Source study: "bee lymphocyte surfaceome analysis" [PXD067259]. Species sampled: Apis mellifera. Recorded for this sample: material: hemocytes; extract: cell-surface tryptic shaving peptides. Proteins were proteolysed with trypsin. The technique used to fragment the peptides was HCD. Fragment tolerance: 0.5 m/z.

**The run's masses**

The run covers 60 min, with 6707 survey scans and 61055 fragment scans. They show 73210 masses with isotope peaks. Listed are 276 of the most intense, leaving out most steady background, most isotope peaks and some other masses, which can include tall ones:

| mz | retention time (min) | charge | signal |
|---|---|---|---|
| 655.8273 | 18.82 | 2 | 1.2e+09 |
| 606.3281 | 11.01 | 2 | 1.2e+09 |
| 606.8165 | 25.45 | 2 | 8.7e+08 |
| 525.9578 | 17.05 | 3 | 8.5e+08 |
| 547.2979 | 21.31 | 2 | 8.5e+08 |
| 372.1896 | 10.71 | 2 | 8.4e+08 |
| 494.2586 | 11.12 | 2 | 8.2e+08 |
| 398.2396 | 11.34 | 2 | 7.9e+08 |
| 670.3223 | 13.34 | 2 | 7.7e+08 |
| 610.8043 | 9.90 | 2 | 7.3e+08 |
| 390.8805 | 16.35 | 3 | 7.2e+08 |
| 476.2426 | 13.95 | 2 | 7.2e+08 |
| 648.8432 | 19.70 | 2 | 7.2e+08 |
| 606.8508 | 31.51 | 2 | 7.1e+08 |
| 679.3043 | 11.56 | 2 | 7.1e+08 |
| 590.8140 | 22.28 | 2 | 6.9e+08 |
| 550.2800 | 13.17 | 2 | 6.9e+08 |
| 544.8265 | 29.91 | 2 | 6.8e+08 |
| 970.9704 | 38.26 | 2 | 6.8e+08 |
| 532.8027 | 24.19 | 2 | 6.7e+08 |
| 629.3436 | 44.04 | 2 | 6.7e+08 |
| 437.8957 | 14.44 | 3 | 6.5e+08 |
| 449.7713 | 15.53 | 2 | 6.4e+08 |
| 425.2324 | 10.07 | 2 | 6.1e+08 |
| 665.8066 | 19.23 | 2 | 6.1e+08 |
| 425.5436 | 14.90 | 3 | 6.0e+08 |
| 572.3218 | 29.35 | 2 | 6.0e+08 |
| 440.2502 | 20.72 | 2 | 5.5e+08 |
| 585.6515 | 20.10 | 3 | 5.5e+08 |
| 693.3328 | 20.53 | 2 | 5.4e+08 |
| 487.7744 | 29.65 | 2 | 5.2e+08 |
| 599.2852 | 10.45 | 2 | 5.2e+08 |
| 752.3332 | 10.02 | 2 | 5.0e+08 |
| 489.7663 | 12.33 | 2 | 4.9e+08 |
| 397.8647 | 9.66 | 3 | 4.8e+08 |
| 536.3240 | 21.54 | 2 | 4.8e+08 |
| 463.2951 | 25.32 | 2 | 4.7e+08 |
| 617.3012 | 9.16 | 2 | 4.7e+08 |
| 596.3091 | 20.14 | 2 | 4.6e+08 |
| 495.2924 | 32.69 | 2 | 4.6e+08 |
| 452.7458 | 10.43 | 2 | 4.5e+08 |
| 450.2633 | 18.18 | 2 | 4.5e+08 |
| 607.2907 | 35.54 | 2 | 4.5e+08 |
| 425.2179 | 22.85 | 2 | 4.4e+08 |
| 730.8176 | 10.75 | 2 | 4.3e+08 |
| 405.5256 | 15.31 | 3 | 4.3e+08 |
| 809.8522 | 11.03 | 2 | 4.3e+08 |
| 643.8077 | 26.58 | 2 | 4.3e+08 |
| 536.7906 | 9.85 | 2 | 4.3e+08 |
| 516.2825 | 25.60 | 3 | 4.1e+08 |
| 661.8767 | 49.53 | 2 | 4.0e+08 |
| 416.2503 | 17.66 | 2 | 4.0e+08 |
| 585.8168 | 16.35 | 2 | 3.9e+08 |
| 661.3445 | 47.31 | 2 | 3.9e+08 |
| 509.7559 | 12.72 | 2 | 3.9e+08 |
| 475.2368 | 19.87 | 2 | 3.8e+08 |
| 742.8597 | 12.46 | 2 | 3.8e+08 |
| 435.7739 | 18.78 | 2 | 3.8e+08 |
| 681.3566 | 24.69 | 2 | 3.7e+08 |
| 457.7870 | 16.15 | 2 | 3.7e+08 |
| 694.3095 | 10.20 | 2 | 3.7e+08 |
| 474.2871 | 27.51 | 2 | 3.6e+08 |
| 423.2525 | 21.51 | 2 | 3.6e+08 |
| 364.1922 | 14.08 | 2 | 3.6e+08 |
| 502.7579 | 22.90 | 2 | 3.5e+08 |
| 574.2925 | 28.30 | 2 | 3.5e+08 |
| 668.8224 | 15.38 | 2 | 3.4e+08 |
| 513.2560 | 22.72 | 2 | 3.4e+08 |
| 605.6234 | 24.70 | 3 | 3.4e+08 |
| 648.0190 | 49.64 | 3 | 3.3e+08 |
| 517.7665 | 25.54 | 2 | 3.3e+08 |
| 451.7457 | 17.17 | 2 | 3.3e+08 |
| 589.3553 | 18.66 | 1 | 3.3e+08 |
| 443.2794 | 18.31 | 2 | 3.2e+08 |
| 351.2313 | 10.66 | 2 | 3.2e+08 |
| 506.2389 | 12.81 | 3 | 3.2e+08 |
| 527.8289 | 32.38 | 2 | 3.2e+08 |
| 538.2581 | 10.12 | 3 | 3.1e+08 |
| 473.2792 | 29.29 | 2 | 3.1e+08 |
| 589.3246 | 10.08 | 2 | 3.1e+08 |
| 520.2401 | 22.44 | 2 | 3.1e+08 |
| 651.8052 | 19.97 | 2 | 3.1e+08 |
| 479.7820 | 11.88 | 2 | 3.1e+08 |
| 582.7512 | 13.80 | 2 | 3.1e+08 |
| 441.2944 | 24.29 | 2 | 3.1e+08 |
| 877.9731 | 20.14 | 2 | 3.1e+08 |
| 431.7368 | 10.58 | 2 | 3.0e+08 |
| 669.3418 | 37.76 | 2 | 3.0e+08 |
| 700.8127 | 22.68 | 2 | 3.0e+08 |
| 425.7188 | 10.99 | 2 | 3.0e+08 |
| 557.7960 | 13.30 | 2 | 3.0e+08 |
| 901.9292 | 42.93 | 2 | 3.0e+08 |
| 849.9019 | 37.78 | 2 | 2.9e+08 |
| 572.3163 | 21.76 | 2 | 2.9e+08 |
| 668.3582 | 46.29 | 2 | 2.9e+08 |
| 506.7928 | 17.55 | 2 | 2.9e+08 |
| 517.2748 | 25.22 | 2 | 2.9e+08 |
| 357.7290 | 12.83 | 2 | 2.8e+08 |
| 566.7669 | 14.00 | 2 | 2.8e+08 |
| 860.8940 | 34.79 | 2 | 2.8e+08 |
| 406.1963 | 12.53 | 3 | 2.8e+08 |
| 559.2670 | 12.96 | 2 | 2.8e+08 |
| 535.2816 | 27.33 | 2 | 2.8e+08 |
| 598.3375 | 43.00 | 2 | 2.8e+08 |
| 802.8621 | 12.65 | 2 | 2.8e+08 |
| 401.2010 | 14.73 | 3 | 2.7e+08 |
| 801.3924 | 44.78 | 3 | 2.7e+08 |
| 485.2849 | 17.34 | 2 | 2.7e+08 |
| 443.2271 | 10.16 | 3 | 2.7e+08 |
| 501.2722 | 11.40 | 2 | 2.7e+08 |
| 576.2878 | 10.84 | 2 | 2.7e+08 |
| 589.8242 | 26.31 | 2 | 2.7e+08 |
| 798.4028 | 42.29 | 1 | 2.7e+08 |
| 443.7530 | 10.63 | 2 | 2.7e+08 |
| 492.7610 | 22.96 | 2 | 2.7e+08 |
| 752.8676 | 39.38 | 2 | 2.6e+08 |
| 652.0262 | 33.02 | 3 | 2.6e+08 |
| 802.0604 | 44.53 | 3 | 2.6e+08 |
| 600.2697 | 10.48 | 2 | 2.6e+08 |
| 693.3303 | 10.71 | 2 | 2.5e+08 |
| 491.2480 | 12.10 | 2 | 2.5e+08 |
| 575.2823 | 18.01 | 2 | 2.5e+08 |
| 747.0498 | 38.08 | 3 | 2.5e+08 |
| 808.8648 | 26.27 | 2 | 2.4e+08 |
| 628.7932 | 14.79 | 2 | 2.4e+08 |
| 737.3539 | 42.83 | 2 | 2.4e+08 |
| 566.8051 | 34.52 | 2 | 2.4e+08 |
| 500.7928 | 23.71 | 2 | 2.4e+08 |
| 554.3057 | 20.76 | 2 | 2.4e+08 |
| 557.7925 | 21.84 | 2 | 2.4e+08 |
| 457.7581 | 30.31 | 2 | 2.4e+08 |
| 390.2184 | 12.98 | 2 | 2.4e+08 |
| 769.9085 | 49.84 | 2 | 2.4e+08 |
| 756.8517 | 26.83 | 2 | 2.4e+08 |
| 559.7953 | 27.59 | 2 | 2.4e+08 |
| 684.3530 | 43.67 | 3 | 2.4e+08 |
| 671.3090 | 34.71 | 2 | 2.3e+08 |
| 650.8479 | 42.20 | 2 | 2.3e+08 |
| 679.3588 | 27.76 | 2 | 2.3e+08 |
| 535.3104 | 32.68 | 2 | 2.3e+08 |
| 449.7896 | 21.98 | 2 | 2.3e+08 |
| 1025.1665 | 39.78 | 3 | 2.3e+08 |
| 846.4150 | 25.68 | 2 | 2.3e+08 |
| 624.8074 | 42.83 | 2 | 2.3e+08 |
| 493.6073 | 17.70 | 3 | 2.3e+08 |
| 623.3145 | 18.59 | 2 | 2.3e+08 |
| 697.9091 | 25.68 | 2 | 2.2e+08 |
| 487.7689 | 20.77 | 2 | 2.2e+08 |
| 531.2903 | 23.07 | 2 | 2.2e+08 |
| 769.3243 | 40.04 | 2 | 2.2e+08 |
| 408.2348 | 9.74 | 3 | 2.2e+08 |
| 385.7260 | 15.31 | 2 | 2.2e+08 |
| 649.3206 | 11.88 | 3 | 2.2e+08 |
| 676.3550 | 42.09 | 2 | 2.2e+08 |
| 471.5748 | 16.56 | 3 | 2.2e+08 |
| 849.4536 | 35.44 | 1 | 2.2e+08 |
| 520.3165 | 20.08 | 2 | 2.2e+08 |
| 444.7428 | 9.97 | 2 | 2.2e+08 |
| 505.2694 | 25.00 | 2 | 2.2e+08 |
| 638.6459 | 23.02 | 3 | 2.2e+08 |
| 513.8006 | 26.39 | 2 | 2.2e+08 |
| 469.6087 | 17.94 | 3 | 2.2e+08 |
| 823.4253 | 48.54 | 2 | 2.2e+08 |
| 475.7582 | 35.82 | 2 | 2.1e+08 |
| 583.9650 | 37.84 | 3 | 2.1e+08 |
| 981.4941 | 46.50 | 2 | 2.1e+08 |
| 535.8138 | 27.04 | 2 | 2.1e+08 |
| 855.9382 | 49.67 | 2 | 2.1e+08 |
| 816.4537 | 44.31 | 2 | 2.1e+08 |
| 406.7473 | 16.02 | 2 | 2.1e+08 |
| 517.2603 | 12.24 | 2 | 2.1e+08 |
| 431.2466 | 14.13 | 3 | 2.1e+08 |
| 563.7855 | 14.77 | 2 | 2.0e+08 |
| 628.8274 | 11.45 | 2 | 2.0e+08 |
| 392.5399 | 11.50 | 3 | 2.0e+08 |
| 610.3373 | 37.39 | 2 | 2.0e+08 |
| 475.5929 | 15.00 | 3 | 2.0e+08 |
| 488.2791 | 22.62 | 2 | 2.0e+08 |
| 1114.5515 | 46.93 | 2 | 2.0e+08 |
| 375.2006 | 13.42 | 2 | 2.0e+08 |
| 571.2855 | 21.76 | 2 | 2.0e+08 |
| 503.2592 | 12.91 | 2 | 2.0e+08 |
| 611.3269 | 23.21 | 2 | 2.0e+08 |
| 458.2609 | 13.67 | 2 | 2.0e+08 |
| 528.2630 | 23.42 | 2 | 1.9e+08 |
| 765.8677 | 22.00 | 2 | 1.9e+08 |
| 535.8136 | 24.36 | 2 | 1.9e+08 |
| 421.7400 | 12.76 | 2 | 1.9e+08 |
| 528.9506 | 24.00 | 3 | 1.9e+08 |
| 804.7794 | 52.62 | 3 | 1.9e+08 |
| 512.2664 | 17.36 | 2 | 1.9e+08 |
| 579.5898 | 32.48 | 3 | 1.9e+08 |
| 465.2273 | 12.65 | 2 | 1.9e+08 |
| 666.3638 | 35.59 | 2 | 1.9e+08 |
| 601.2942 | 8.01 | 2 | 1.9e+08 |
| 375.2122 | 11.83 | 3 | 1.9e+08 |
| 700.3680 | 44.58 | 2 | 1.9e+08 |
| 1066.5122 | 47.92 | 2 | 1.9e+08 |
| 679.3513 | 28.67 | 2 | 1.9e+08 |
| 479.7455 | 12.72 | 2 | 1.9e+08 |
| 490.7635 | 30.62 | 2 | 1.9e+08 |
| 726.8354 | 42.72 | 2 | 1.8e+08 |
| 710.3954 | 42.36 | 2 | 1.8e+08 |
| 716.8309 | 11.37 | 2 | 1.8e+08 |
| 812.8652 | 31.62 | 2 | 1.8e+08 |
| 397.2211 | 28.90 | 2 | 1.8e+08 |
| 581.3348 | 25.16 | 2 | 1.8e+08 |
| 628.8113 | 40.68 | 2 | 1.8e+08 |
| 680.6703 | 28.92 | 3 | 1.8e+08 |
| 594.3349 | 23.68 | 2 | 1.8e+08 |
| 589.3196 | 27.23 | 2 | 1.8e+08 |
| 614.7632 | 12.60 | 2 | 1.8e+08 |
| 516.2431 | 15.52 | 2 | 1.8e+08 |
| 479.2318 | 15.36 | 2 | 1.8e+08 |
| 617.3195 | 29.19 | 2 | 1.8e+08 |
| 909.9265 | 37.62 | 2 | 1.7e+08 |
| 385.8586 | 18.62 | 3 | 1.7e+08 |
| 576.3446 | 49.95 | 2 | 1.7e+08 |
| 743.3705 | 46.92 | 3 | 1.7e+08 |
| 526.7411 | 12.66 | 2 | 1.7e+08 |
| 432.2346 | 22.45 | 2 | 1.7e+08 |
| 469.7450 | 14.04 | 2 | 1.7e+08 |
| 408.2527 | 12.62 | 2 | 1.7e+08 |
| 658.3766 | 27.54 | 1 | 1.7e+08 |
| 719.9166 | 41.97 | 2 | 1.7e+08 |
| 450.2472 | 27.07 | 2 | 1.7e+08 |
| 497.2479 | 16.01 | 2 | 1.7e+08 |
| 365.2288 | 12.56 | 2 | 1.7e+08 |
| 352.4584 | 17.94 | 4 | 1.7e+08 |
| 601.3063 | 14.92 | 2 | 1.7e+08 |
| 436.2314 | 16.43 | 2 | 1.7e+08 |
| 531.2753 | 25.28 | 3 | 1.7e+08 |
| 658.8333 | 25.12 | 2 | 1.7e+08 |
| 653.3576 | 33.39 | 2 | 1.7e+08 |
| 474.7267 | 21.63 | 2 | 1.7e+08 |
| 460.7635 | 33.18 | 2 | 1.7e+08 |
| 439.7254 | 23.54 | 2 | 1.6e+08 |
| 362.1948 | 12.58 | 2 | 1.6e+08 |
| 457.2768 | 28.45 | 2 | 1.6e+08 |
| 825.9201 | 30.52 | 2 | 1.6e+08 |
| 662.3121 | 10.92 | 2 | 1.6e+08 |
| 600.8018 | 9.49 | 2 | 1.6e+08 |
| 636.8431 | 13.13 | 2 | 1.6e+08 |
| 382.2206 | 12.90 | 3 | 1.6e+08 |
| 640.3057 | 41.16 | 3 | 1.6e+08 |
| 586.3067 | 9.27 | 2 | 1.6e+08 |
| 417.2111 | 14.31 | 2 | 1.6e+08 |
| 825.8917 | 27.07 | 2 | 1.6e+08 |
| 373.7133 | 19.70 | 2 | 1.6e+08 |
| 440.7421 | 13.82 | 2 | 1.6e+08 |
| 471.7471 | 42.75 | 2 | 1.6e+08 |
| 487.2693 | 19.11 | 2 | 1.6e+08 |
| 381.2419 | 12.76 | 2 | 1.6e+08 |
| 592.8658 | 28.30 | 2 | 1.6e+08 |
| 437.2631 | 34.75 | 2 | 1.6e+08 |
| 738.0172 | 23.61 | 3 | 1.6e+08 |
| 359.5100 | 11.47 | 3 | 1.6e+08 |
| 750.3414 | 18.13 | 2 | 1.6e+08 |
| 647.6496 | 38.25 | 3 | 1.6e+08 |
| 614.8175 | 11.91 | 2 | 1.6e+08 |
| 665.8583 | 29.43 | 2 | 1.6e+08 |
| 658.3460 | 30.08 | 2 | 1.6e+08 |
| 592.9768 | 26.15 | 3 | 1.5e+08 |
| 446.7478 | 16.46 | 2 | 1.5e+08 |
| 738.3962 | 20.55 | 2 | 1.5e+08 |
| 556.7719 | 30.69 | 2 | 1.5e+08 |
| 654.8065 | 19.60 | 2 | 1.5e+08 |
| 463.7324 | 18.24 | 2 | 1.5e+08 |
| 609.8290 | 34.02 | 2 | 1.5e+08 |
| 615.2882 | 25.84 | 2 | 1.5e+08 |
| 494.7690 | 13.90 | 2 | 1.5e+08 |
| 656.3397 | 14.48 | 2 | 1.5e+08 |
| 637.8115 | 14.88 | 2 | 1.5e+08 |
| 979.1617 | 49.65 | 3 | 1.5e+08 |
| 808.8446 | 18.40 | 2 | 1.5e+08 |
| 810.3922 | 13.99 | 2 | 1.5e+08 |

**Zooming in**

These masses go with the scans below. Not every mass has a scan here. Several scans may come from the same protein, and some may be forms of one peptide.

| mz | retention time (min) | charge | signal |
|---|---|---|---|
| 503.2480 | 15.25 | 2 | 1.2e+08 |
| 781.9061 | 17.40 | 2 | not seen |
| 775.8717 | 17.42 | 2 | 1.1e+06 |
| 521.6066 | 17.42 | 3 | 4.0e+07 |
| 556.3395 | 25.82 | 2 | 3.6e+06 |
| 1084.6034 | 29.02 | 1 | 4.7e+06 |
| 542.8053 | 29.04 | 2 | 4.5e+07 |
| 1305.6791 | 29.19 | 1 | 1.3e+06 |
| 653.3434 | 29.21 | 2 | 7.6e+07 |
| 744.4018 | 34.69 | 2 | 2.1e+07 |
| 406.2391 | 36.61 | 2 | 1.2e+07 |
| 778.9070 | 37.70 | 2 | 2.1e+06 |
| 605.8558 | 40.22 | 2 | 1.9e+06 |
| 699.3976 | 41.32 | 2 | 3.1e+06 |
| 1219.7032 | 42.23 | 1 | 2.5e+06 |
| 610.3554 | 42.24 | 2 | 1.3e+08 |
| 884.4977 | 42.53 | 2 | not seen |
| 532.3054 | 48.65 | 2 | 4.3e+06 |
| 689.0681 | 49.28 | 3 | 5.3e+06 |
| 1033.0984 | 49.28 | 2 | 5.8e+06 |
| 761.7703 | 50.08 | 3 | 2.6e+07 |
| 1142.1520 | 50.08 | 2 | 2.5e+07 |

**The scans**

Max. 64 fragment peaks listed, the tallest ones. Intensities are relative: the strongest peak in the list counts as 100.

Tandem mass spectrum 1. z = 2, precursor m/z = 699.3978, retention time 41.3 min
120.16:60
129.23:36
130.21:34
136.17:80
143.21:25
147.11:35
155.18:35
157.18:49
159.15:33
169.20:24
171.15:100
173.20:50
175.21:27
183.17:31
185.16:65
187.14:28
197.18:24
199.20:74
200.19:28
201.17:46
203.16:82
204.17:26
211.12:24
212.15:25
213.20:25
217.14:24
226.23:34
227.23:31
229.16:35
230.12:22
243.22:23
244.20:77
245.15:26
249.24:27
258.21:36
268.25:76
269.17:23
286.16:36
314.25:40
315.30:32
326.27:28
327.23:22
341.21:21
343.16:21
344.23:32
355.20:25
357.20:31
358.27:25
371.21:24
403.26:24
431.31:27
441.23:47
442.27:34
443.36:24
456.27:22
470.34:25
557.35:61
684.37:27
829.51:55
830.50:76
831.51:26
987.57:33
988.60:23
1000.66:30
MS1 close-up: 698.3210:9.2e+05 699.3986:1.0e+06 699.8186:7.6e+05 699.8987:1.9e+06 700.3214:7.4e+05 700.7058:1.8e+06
Peptide call: VVSIGIPVEDLEK
Estimated confidence: 90%
Source protein: Alanine--tRNA ligase (411923, A0A7M7R7B2)
Fragment ions:
y(1) 147.11
a(2) 171.15
b(2) 199.20
a(3) 258.21
b(3)-H2O 268.25
b(3) 286.16
a(4) or y(3)-H2O 371.21
b(5) 456.27
y(7) 829.51

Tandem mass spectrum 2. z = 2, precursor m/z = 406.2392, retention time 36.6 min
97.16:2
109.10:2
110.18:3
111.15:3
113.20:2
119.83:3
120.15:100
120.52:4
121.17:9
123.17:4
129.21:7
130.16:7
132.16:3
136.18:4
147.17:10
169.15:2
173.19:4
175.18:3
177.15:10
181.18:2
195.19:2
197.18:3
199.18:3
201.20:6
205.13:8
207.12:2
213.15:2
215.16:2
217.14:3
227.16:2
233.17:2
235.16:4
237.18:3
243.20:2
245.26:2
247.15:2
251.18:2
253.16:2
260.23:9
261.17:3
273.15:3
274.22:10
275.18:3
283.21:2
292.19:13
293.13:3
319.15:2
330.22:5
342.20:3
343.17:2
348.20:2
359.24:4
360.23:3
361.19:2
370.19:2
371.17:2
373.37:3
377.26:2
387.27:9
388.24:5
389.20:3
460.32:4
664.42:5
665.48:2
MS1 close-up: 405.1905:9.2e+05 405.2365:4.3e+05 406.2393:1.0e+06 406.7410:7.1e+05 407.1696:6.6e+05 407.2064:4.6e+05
Peptide call: FGFSLIK
Estimated confidence: 99%
Source protein: Malate dehydrogenase (408950, A0A7M7R6T1)
Fragment ions:
y(1)-NH3 130.16
y(1) 147.17
a(2) 177.15
b(2) 205.13
y(2)-NH3 243.20
y(2) 260.23
y(3) 373.37
y(4) 460.32
y(6) 664.42

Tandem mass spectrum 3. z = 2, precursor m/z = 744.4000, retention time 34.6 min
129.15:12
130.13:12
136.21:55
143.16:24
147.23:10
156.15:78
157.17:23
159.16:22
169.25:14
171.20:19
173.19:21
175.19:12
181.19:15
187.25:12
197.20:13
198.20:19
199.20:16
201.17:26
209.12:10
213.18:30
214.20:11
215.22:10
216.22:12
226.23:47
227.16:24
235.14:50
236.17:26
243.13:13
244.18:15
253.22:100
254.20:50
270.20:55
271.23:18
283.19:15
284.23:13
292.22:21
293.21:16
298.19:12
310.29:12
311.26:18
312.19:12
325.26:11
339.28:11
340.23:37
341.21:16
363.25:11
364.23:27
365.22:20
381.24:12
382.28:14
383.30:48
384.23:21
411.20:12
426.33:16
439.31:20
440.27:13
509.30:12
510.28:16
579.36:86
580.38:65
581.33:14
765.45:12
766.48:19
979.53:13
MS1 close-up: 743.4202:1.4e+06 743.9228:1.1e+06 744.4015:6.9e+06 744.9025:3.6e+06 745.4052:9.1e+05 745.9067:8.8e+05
Peptide call: GLNPQNVSVPVIGGH
Estimated confidence: 99%
Source protein: Malate dehydrogenase (408950, A0A7M7R6T1)
Fragment ions:
a(2) 143.16
y(1) 156.15
b(2) 171.20
y(2) 213.18
y(3) 270.20
b(4)-H2O 364.23
b(4) 382.28
y(4) 383.30
b(5) 510.28
y(6) 579.36
y(8) 765.45

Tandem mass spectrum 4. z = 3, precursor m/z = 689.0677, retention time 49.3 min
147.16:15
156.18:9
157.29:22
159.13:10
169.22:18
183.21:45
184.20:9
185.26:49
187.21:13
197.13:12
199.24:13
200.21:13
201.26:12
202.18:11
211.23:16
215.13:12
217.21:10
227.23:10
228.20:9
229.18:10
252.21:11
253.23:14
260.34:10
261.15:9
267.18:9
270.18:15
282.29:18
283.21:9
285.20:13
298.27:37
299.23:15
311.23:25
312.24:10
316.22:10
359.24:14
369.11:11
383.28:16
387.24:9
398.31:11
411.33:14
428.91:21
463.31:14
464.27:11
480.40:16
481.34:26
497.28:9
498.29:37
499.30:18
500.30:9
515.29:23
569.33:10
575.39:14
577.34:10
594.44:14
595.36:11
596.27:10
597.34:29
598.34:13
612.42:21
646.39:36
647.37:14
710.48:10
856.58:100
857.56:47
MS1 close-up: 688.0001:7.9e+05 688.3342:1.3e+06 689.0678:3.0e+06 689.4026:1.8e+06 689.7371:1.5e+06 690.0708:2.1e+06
Peptide call: IAIISNPVNSTVPIASEVLK
Estimated confidence: 99%
Source protein: Malate dehydrogenase (408950, A0A7M7R6T1)
Fragment ions:
y(1) 147.16
b(2) 185.26
y(2) 260.34
b(3) 298.27
y(3) 359.24
b(4) 411.33
y(8)++ 428.91
b(5)-H2O 480.40
b(5) 498.29
y(5) 575.39
b(6)-H2O 594.44
b(6) 612.42
y(6) 646.39
y(6) 13C 647.37
b(14)++ 710.48
y(8) 856.58
y(8) 13C 857.56

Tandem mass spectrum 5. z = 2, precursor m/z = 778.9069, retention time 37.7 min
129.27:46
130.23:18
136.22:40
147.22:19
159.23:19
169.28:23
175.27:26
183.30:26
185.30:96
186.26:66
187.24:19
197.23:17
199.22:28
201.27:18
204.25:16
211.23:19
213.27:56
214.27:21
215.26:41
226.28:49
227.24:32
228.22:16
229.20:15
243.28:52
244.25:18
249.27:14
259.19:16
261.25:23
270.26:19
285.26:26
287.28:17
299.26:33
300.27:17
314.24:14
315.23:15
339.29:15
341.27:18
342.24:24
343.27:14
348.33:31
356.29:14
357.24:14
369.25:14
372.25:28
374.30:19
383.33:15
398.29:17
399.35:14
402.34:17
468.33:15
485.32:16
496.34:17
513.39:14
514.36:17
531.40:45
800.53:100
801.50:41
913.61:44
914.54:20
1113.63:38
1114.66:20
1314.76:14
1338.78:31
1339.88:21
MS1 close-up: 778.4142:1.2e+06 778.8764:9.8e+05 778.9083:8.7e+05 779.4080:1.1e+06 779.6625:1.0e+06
Peptide call: LESSNILPGDVAWR
Estimated confidence: 90%
Source protein: Alanine--tRNA ligase (411923, A0A7M7R7B2)
Fragment ions:
imm. W 159.23
y(1) 175.27
a(2) 215.26
b(2) 243.28
b(5)-H2O or y(4)-H2O 513.39
b(5)-NH3 or y(4)-NH3 514.36
y(4) or b(5) 531.40
y(7) 800.53
y(7) 13C 801.50
y(8) 913.61
y(8) 13C 914.54
y(12) 1314.76

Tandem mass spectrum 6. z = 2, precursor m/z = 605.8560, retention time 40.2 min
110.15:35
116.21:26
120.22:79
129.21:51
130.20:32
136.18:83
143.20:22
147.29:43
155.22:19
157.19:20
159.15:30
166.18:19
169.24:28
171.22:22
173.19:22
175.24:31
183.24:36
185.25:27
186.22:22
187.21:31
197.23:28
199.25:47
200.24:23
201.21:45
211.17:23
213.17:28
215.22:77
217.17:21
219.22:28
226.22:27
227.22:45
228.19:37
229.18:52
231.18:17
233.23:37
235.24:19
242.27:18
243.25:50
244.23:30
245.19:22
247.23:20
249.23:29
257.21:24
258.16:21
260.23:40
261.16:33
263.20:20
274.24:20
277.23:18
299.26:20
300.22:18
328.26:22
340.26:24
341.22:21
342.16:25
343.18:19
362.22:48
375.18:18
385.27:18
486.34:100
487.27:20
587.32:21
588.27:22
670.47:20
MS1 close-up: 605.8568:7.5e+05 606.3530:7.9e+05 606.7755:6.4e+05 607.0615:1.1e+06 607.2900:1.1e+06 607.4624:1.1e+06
Peptide call: ELLNAAIPELK
Estimated confidence: 99%
Source protein: Malate dehydrogenase (408950, A0A7M7R6T1)
Fragment ions:
y(1)-H2O 129.21
y(1) 147.29
a(2) 215.22
y(2)-H2O 242.27
b(2) 243.25
y(2) 260.23
a(3) 328.26
y(4) 486.34
y(4) 13C 487.27
y(6) 670.47

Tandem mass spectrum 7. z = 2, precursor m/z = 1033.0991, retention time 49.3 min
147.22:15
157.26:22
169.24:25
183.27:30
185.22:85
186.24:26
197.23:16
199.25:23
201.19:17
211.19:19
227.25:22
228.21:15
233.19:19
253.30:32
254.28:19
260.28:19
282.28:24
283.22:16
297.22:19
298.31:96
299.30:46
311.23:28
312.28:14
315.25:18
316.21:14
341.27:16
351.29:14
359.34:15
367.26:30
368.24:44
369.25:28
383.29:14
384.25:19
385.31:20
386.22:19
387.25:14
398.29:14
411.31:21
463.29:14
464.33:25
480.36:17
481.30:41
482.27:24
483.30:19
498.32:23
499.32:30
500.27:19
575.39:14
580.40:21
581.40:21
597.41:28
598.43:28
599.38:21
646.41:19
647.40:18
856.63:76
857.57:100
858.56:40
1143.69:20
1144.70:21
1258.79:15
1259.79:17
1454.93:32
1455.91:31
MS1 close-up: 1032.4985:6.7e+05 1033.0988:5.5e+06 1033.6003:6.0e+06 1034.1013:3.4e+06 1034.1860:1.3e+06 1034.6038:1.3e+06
Same neutral mass as scan 4, at another charge and at about the same time. The peaks in common include scan 4's b(4), b(5), y(1), y(2), y(3), y(5), y(6) and y(8).
Peptide call: IAIISNPVNSTVPIASEVLK
Estimated confidence: 99%
Source protein: Malate dehydrogenase (408950, A0A7M7R6T1)
Fragment ions:
y(1) 147.22
a(2) 157.26
b(2) 185.22
y(2) 260.28
b(3) 298.31
y(3)-H2O 341.27
y(3) 359.34
a(4) 383.29
b(4) 411.31
b(5)-H2O 480.36
b(5) 498.32
y(5) 575.39
y(6) 646.41
y(8) 856.63
y(11) 1143.69

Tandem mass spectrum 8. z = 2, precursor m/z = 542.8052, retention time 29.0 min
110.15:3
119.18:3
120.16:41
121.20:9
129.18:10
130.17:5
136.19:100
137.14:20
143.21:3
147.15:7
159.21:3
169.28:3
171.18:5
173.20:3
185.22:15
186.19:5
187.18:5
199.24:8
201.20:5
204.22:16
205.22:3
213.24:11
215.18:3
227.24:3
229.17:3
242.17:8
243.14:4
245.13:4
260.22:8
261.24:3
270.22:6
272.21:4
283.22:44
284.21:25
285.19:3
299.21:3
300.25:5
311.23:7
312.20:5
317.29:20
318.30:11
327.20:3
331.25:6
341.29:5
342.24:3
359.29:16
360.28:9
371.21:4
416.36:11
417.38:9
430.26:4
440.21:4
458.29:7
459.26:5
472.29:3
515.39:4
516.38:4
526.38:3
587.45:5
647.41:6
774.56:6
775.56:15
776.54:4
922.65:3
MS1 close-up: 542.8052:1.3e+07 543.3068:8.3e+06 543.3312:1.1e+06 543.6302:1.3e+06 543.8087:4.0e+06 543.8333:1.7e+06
Peptide call: YFSTAVVLGK
Estimated confidence: 99%
Source protein: Malate dehydrogenase (408950, A0A7M7R6T1)
Fragment ions:
imm. F 120.16
y(1)-H2O 129.18
y(1) 147.15
y(2) 204.22
a(2) 283.22
y(3)-NH3 300.25
b(2) 311.23
y(3) 317.29
y(4) 416.36
y(5) 515.39
y(8) 774.56

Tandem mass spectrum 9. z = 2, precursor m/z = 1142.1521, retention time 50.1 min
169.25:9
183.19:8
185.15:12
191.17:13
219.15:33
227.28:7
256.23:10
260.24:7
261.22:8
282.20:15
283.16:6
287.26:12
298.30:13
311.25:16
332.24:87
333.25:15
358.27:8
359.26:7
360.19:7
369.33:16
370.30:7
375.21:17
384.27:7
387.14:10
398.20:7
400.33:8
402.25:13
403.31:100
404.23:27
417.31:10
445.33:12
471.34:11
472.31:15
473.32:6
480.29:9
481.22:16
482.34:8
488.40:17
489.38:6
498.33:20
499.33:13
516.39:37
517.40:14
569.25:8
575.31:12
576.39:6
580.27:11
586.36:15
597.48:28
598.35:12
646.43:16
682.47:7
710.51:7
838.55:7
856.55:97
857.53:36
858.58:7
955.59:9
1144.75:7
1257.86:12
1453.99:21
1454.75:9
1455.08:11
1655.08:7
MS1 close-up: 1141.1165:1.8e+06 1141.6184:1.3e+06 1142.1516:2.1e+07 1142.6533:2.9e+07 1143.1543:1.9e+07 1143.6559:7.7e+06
Compared with scan 7, the neutral mass is about 218.11 Da heavier. Recurring here: that scan's y(2), y(5), y(6) and y(8). Moved by the same mass: scan 7's b(2) to 403.31 (b(4) here), b(3) to 516.39 (b(5) here).
Peptide call: AFIAIISNPVNSTVPIASEVLK
Estimated confidence: 99%
Source protein: Malate dehydrogenase (408950, A0A7M7R6T1)
Fragment ions:
a(2) 191.17
b(2) 219.15
y(2) 260.24
b(3) 332.24
a(4) 375.21
b(4) 403.31
b(4) 13C 404.23
y(4)-NH3 471.34
y(4) 488.40
y(4) 13C 489.38
b(5)-H2O 498.33
b(5) 516.39
b(5) 13C 517.40
y(5) 575.31
y(5) 13C 576.39
y(6) 646.43
y(8)-H2O 838.55
y(8) 856.55
y(8) 13C 857.53
y(9) 955.59
y(12) 1257.86
y(14) 1453.99
y(16) 1655.08

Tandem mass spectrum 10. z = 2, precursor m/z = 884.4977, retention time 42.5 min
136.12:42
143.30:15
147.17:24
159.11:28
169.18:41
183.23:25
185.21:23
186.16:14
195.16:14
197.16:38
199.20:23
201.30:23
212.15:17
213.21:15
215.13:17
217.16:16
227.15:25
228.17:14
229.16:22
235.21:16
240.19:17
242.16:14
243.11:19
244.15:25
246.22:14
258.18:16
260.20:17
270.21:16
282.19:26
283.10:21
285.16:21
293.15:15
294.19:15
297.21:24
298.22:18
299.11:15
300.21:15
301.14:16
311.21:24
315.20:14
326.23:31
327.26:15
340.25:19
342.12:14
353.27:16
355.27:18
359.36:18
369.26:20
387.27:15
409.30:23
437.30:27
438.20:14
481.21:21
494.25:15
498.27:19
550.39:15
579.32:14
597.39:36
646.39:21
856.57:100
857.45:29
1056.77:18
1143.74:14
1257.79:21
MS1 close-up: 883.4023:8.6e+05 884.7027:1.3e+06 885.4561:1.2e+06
Compared with scan 4, this peptide measures about 297.20 Da lighter. Shared peaks include that scan's y(1), y(2), y(3), y(6) and y(8). Moved by the same mass: scan 4's b(5) to 201.30 (b(2) here), b(6) to 315.20 (b(3) here).
Peptide call: ISNPVNSTVPIASEVLK
Estimated confidence: 99%
Source protein: Malate dehydrogenase (408950, A0A7M7R6T1)
Fragment ions:
y(1) 147.17
b(2)-H2O 183.23
b(2) 201.30
y(2)-H2O 242.16
y(2) 260.20
b(3)-H2O 297.21
b(3) 315.20
y(3) 359.36
b(5)-NH3 494.25
a(6) 597.39
y(6) 646.39
y(8) 856.57
y(8) 13C 857.45
y(10) 1056.77
y(11) 1143.74
y(12) 1257.79

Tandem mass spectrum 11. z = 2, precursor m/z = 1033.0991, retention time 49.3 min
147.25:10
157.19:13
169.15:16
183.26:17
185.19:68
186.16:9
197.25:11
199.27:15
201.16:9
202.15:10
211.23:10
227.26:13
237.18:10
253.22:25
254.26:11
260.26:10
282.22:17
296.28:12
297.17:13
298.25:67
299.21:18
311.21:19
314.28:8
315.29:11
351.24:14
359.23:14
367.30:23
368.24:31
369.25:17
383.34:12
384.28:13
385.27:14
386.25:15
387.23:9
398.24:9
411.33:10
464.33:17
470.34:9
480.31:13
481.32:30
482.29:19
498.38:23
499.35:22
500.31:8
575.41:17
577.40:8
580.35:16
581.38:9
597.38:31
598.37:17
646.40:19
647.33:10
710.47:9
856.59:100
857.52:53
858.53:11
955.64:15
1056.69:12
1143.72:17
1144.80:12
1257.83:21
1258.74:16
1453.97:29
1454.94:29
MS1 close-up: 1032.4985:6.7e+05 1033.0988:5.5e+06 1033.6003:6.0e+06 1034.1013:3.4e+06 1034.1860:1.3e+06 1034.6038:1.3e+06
Same precursor as scan 7 and at about the same time. Shared peaks include scan 7's b(5), y(1), y(2), y(3), y(5), y(6), y(8) and y(11).
Peptide call: IAIISNPVNSTVPIASEVLK
Estimated confidence: 99%
Source protein: Malate dehydrogenase (408950, A0A7M7R6T1)
Fragment ions:
y(1) 147.25
a(2) 157.19
b(2) 185.19
y(2) 260.26
b(3) 298.25
y(3) 359.23
a(4) 383.34
b(4) 411.33
a(5) or y(4)-H2O 470.34
b(5)-H2O 480.31
b(5) 498.38
y(5) 575.41
y(6) 646.40
y(6) 13C 647.33
y(8) 856.59
y(8) 13C 857.52
y(9) 955.64
y(10) 1056.69
y(11) 1143.72
y(11) 13C 1144.80
y(12) 1257.83
y(12) 13C 1258.74
y(14) 1453.97
y(14) 13C 1454.94

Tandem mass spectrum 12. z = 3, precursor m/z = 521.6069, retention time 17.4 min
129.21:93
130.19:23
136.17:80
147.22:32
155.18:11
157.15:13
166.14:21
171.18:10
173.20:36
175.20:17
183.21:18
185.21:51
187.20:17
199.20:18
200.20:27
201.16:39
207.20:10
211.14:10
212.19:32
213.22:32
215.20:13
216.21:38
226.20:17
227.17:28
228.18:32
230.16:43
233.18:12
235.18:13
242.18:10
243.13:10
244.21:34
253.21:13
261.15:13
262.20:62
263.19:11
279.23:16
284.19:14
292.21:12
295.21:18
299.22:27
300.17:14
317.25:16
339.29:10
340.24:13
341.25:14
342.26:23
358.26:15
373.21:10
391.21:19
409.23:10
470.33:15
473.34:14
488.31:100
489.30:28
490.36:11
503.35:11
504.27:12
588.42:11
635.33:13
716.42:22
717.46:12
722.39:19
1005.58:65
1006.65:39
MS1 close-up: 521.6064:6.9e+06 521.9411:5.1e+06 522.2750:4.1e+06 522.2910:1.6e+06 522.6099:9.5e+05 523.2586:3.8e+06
Peptide call: ISQTKPSVSFPEDK
Estimated confidence: 99%
Source protein: Malate dehydrogenase (408950, A0A7M7R6T1)
Fragment ions:
y(1)-H2O 129.21
y(1) 147.22
a(2) 173.20
b(2)-H2O 183.21
b(2) 201.16
y(2) 262.20
y(3)-H2O 373.21
y(3) 391.21
y(4)-H2O 470.33
y(4) 488.31
y(4) 13C 489.30
y(9)++ 503.35
y(5) 635.33
y(6) 722.39
y(9) 1005.58
y(9) 13C 1006.65

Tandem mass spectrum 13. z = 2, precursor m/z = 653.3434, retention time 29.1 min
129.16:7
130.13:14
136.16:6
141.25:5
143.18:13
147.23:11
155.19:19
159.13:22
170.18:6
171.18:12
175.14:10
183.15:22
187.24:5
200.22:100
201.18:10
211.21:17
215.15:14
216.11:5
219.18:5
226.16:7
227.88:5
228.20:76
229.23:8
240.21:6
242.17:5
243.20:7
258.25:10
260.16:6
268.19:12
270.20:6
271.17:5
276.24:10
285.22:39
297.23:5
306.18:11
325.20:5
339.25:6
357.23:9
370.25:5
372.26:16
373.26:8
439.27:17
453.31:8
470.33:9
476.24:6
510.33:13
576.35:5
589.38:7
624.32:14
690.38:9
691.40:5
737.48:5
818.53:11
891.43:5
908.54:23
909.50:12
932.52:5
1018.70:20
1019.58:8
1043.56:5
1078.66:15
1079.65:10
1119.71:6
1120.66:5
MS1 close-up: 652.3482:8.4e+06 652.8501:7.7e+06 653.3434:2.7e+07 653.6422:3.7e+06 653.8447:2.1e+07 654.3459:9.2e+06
Peptide call: NLGIGNLNAYEK
Estimated confidence: 99%
Source protein: Malate dehydrogenase (408950, A0A7M7R6T1)
Fragment ions:
y(1)-H2O 129.16
y(1)-NH3 130.13
imm. Y 136.16
y(1) 147.23
a(2) 200.22
b(2)-NH3 211.21
b(2) 228.20
y(2)-H2O 258.25
b(3)-NH3 268.19
y(2) 276.24
b(3) 285.22
a(4) 370.25
y(3) 439.27
y(4) 510.33
y(5) 624.32
y(6) 737.48
y(8)-NH3 891.43
y(8) 908.54
y(8) 13C 909.50
y(10) 1078.66
y(10) 13C 1079.65

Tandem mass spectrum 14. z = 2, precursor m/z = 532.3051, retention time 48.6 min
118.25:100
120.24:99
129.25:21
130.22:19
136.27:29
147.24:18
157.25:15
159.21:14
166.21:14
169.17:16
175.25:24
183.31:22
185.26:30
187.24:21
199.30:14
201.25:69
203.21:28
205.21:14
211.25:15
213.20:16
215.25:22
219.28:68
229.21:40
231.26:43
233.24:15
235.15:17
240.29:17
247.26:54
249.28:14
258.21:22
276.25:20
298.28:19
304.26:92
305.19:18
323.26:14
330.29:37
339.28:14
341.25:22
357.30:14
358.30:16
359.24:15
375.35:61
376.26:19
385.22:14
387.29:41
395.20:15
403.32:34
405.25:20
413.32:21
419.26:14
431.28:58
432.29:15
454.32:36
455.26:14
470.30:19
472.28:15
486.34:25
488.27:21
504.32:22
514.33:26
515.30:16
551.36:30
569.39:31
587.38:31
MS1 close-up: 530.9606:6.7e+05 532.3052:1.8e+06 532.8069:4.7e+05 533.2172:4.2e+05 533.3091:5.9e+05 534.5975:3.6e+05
Peptide call: VFGVTTLDIV
Estimated confidence: 99%
Source protein: Malate dehydrogenase (408950, A0A7M7R6T1)
Fragment ions:
y(1) 118.25
imm. F 120.24
y(2)-H2O 213.20
a(2) 219.28
b(2)-H2O 229.21
y(2) 231.26
b(2) 247.26
a(3) 276.25
b(3) 304.26
a(4) 375.35
b(4)-H2O 385.22
b(4) 403.32
b(5)-H2O 486.34
b(5) 504.32
b(6)-H2O 587.38

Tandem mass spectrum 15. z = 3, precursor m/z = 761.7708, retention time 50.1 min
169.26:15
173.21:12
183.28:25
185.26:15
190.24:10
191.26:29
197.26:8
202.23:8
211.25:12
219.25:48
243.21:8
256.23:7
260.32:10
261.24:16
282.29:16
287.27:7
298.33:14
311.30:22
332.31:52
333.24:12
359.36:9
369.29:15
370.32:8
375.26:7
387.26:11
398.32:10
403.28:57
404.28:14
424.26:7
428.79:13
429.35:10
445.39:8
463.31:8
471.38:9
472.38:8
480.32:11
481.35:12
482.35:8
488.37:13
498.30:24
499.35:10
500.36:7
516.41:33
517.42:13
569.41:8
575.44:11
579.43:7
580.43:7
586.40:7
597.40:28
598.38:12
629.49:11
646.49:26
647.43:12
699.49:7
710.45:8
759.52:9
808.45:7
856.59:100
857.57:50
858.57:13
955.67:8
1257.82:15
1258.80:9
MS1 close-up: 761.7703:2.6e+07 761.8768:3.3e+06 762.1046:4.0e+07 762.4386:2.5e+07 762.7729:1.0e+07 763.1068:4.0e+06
Same neutral mass as scan 9, in a different charge state and at about the same time. Shared peaks include that scan's b(5), y(2), y(4), y(5), y(6), y(8), y(9) and y(12).
Peptide call: AFIAIISNPVNSTVPIASEVLK
Estimated confidence: 99%
Source protein: Malate dehydrogenase (408950, A0A7M7R6T1)
Fragment ions:
a(2) 191.26
b(4)++ or b(2)-NH3 202.23
b(2) 219.25
y(2) 260.32
b(3) 332.31
y(3) 359.36
a(4) 375.26
b(4) 403.28
b(4) 13C 404.28
y(4)-NH3 471.38
y(4) 488.37
b(5)-H2O 498.30
b(5)-H2O 13C 499.35
b(5) 516.41
b(5) 13C 517.42
y(5) 575.44
b(6) or y(12)++ 629.49
y(6) 646.49
y(6) 13C 647.43
b(7)-NH3 699.49
y(7) 759.52
y(8) 856.59
y(8) 13C 857.57
y(9) 955.67
y(12) 1257.82
y(12) 13C 1258.80

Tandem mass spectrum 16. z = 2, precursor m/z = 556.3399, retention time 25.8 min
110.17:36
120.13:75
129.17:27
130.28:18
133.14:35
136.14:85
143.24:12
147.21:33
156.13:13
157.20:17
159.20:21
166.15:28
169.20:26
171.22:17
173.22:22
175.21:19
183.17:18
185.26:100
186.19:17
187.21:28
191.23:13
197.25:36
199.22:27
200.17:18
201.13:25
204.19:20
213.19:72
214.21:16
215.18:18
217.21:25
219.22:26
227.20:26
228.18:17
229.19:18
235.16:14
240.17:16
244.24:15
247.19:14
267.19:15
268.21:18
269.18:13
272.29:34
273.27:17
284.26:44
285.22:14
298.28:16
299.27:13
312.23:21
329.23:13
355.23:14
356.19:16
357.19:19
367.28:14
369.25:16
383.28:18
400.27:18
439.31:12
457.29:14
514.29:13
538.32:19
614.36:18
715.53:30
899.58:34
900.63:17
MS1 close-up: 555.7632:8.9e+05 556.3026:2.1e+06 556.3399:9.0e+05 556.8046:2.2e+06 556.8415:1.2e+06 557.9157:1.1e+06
Peptide call: LVAFRQIHK
Estimated confidence: 60%
Fragment ions:
imm. H 110.17
imm. F 120.13
y(1)-H2O 129.17
y(1) 147.21
a(2) 185.26
b(2) 213.19
y(2)-NH3 or b(3)-NH3 267.19
y(2) or b(3) 284.26
b(6) 715.53
y(7) 899.58
y(7) 13C 900.63

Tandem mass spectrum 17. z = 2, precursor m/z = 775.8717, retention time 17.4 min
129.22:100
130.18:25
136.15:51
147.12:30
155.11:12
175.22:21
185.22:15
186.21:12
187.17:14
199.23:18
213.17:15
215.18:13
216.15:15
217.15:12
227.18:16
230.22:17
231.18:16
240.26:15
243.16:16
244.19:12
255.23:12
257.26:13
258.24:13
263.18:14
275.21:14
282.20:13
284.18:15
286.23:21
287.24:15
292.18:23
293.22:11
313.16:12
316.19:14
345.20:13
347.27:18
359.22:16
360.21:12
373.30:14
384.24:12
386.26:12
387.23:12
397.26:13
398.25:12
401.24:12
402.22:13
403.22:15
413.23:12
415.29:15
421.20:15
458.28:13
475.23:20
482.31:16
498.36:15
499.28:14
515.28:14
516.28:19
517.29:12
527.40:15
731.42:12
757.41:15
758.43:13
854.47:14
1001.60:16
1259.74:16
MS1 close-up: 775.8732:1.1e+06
Peptide call: YKEEFYTDQSIK
Estimated confidence: 99%
Source protein: GTPase Era, mitochondrial (LOC726385, A0A7M7L5B2)
Fragment ions:
y(1)-H2O 129.22
y(1) 147.12
y(2)-NH3 243.16
b(2)-NH3 275.21
b(2) 292.18
y(3) 347.27
b(3)-H2O 403.22
b(3) 421.20
y(4)-NH3 458.28
y(4) 475.23
y(7) 854.47
y(8) 1001.60
y(10) 1259.74

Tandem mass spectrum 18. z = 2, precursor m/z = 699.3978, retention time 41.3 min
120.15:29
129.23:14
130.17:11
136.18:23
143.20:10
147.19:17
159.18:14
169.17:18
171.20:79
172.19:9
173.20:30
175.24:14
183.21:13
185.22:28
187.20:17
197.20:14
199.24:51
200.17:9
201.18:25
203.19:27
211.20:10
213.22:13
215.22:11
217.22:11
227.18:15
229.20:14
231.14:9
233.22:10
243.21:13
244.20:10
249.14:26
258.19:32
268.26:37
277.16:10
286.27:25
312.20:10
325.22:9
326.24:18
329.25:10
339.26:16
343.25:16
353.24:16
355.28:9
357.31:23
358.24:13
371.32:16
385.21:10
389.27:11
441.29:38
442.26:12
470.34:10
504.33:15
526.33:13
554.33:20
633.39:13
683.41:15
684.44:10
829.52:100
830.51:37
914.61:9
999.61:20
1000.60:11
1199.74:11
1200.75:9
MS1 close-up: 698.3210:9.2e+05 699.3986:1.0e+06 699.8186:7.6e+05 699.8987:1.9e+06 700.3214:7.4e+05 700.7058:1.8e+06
Same precursor as scan 1 and at about the same time. Shared peaks include that scan's b(2), b(3), y(1) and y(7).
Peptide call: VVSIGIPVEDLEK
Estimated confidence: 99%
Source protein: Alanine--tRNA ligase (411923, A0A7M7R7B2)
Fragment ions:
y(1)-H2O 129.23
y(1) 147.19
a(2) 171.20
b(2) 199.24
a(3) 258.19
b(3)-H2O 268.26
b(3) 286.27
a(4) or y(3)-H2O 371.32
y(3) 389.27
y(4) 504.33
y(5) 633.39
y(7) 829.52
y(7) 13C 830.51
y(9) 999.61
y(9) 13C 1000.60
y(11) 1199.74
y(11) 13C 1200.75

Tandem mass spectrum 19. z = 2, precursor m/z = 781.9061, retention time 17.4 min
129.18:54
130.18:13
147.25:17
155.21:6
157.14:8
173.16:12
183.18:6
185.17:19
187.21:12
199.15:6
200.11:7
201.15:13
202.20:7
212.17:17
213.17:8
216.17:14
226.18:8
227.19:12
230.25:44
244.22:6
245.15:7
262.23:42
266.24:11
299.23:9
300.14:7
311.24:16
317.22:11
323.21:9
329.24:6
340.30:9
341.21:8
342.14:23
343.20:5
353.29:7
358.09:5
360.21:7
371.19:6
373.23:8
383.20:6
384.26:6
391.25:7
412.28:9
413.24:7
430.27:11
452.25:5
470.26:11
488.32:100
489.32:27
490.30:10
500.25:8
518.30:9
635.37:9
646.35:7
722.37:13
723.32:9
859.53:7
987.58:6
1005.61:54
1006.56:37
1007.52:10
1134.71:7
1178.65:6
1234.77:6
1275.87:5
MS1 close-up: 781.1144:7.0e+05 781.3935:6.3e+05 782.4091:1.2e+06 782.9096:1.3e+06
Same neutral mass as scan 12, in a different charge state and at about the same time. Recurring here: scan 12's b(2), y(1), y(2), y(3), y(4), y(5), y(6) and y(9).
Peptide call: ISQTKPSVSFPEDK
Estimated confidence: 99%
Source protein: Malate dehydrogenase (408950, A0A7M7R6T1)
Fragment ions:
y(1)-H2O 129.18
y(1) 147.25
a(2) 173.16
b(2)-H2O 183.18
b(2) 201.15
y(2)-H2O 244.22
y(2)-NH3 245.15
y(2) 262.23
b(3)-H2O 311.24
b(3) 329.24
y(3)-H2O 373.23
y(3) 391.25
b(4)-H2O 412.28
b(4) 430.27
y(4)-H2O 470.26
y(4) 488.32
y(4) 13C 489.32
y(5) 635.37
y(6) 722.37
y(9)-H2O 987.58
y(9) 1005.61
y(9) 13C 1006.56
y(11) 1234.77

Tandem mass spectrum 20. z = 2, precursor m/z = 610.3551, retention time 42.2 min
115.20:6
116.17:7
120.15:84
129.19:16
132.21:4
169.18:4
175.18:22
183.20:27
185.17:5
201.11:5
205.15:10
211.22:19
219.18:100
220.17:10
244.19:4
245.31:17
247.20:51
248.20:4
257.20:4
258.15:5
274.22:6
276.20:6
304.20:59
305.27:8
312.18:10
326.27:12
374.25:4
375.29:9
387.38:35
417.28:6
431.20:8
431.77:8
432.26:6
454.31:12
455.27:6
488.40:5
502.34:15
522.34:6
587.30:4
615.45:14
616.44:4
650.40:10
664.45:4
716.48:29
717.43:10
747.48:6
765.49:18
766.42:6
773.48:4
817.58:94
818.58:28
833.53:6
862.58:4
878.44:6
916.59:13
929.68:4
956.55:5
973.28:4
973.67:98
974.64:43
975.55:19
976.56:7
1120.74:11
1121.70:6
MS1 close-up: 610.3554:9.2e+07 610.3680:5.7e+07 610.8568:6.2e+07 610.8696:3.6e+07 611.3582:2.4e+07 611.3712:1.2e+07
Against scan 14, the neutral mass is about 156.10 Da heavier. Recurring here: that scan's b(2) and b(3). Shifted by that mass: that scan's y(1) to 274.22 (y(2) here), y(2) to 387.38 (y(3) here).
Peptide call: VFGVTTLDIVR
Estimated confidence: 99%
Source protein: Malate dehydrogenase (408950, A0A7M7R6T1)
Fragment ions:
imm. F 120.15
y(1) 175.18
a(2) 219.18
b(2) 247.20
y(2)-NH3 257.20
y(2) 274.22
a(3) 276.20
b(3) 304.20
a(4) 375.29
y(3) 387.38
y(4) 502.34
b(6)-H2O 587.30
y(5) 615.45
y(5) 13C 616.44
y(6) 716.48
y(6) 13C 717.43
y(7) 817.58
y(7) 13C 818.58
b(8) 833.53
y(8) 916.59
y(9)-NH3 956.55
y(9) 973.67
y(9) 13C 974.64
y(10) 1120.74
y(10) 13C 1121.70

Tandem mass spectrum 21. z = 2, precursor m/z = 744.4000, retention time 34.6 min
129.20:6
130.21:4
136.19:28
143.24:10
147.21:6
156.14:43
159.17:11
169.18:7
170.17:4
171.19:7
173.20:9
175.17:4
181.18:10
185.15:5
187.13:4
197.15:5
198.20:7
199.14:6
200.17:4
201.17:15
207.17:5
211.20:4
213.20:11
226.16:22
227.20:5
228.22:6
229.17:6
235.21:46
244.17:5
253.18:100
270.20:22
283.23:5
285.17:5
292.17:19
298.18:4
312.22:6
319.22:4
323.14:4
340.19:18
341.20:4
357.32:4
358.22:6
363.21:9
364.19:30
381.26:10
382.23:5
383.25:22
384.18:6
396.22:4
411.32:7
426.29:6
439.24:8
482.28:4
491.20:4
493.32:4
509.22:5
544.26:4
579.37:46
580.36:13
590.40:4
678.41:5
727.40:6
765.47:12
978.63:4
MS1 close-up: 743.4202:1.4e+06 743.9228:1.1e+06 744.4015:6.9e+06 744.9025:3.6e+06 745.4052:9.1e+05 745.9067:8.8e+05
Same precursor as scan 3 and at about the same time. Shared peaks include that scan's b(2), b(4), y(1), y(2), y(3), y(4), y(6) and y(8).
Peptide call: GLNPQNVSVPVIGGH
Estimated confidence: 99%
Source protein: Malate dehydrogenase (408950, A0A7M7R6T1)
Fragment ions:
a(2) 143.24
y(1) 156.14
b(2) 171.19
y(2) 213.20
y(3)-NH3 253.18
y(3) 270.20
b(3) 285.17
y(7)++ 340.19
b(4)-H2O 364.19
b(4) 382.23
y(4) 383.25
y(4) 13C 384.18
b(5)-NH3 493.32
y(6) 579.37
y(6) 13C 580.36
y(7) 678.41
y(8) 765.47

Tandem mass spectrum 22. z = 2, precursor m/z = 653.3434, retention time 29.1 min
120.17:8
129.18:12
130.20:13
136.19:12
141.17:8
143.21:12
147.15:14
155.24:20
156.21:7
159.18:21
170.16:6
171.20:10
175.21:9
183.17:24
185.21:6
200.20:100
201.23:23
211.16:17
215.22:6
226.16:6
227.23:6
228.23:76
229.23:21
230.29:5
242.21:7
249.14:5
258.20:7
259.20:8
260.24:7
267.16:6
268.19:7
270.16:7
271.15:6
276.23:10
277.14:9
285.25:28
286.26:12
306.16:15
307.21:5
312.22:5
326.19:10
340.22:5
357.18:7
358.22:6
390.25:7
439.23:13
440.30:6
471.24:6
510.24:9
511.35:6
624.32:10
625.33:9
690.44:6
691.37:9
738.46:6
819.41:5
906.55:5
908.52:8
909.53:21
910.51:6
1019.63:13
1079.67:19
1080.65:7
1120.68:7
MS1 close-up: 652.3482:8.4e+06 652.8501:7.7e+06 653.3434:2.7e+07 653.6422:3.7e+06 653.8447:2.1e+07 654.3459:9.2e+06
The same precursor as scan 13 and at about the same time. The peaks in common include that scan's b(2), b(3), y(1), y(2), y(3), y(4), y(5) and y(8).
Peptide call: NLGIGNLNAYEK
Estimated confidence: 99%
Source protein: Malate dehydrogenase (408950, A0A7M7R6T1)
Fragment ions:
y(1)-H2O 129.18
y(1)-NH3 130.20
imm. Y 136.19
y(1) 147.15
a(2) 200.20
b(2)-NH3 211.16
b(2) 228.23
y(2)-H2O 258.20
y(2)-NH3 259.20
b(3)-H2O 267.16
b(3)-NH3 268.19
y(2) 276.23
b(3) 285.25
y(3) 439.23
y(4) 510.24
y(5) 624.32
y(8) 908.52

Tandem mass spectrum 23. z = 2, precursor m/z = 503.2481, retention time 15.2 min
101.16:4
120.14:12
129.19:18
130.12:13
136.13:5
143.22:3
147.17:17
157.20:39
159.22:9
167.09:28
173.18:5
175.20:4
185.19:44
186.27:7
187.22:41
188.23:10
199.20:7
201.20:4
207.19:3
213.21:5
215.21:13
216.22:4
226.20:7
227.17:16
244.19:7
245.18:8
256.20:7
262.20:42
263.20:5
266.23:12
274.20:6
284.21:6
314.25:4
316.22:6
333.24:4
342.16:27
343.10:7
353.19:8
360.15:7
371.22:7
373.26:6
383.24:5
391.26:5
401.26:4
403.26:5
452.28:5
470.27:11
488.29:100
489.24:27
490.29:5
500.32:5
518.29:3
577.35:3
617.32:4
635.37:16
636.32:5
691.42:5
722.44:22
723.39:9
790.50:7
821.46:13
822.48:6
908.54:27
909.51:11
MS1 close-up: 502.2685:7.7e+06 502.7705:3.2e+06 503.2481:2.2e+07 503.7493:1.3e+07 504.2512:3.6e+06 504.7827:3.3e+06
Compared with scan 19, the neutral mass is about 557.32 Da lighter. Recurring here: that scan's y(1), y(2), y(3), y(4), y(5) and y(6).
Peptide call: PSVSFPEDK
Estimated confidence: 99%
Source protein: Malate dehydrogenase (408950, A0A7M7R6T1)
Fragment ions:
imm. F 120.14
y(1)-H2O 129.19
y(1) 147.17
a(2) 157.20
b(2)-H2O 167.09
b(2) 185.19
y(2)-H2O 244.19
a(3) 256.20
y(2) 262.20
b(3)-H2O 266.23
b(3) 284.21
b(4)-H2O 353.19
b(4) 371.22
y(3)-H2O 373.26
y(3) 391.26
y(4)-H2O 470.27
y(4) 488.29
y(4) 13C 489.24
b(5)-H2O 500.32
b(5) 518.29
y(5)-H2O 617.32
y(5) 635.37
y(5) 13C 636.32
y(6) 722.44
y(6) 13C 723.39
y(7) 821.46
y(7) 13C 822.48
y(8) 908.54
y(8) 13C 909.51

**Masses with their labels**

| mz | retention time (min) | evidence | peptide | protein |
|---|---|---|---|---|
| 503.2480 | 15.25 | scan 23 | PSVSFPEDK | Malate dehydrogenase (A0A7M7R6T1) |
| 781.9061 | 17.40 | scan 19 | ISQTKPSVSFPEDK | Malate dehydrogenase (A0A7M7R6T1) |
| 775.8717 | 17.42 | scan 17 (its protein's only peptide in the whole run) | YKEEFYTDQSIK | GTPase Era, mitochondrial (A0A7M7L5B2) (rests on one peptide) |
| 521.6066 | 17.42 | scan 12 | ISQTKPSVSFPEDK | Malate dehydrogenase (A0A7M7R6T1) |
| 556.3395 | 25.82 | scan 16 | LVAFRQIHK (uncertain) | - |
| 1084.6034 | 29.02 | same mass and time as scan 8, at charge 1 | YFSTAVVLGK | Malate dehydrogenase (A0A7M7R6T1) |
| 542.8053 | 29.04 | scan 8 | YFSTAVVLGK | Malate dehydrogenase (A0A7M7R6T1) |
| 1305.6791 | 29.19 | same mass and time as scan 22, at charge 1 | NLGIGNLNAYEK | Malate dehydrogenase (A0A7M7R6T1) |
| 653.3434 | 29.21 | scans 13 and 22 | NLGIGNLNAYEK | Malate dehydrogenase (A0A7M7R6T1) |
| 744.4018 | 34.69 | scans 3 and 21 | GLNPQNVSVPVIGGH | Malate dehydrogenase (A0A7M7R6T1) |
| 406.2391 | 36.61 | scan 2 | FGFSLIK | Malate dehydrogenase (A0A7M7R6T1) |
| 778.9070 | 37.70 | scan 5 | LESSNILPGDVAWR | Alanine--tRNA ligase (A0A7M7R7B2) |
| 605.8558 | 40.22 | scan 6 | ELLNAAIPELK | Malate dehydrogenase (A0A7M7R6T1) |
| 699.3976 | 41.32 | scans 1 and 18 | VVSIGIPVEDLEK | Alanine--tRNA ligase (A0A7M7R7B2) |
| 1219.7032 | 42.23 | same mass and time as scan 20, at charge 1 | VFGVTTLDIVR | Malate dehydrogenase (A0A7M7R6T1) |
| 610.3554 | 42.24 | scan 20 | VFGVTTLDIVR | Malate dehydrogenase (A0A7M7R6T1) |
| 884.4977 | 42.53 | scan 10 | ISNPVNSTVPIASEVLK | Malate dehydrogenase (A0A7M7R6T1) |
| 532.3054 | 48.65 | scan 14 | VFGVTTLDIV | Malate dehydrogenase (A0A7M7R6T1) |
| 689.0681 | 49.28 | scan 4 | IAIISNPVNSTVPIASEVLK | Malate dehydrogenase (A0A7M7R6T1) |
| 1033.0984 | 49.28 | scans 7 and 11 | IAIISNPVNSTVPIASEVLK | Malate dehydrogenase (A0A7M7R6T1) |
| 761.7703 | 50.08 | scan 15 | AFIAIISNPVNSTVPIASEVLK | Malate dehydrogenase (A0A7M7R6T1) |
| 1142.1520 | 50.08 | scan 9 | AFIAIISNPVNSTVPIASEVLK | Malate dehydrogenase (A0A7M7R6T1) |

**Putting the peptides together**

- Scans 1, 5 and 18: 2 peptides of Alanine--tRNA ligase (411923, A0A7M7R7B2). These scans cover residues 400-413 and 698-710 of its 1194 residues.
- Scans 2, 3, 4, 6, 7, 8, 9, 10, 11, 12, 13, 14, 15, 19, 20, 21, 22 and 23: 12 peptides of Malate dehydrogenase (408950, A0A7M7R6T1). These scans cover residues 138-159, 169-179, 189-203, 212-225, 261-267, 289-298 and 304-326 of its 338 residues.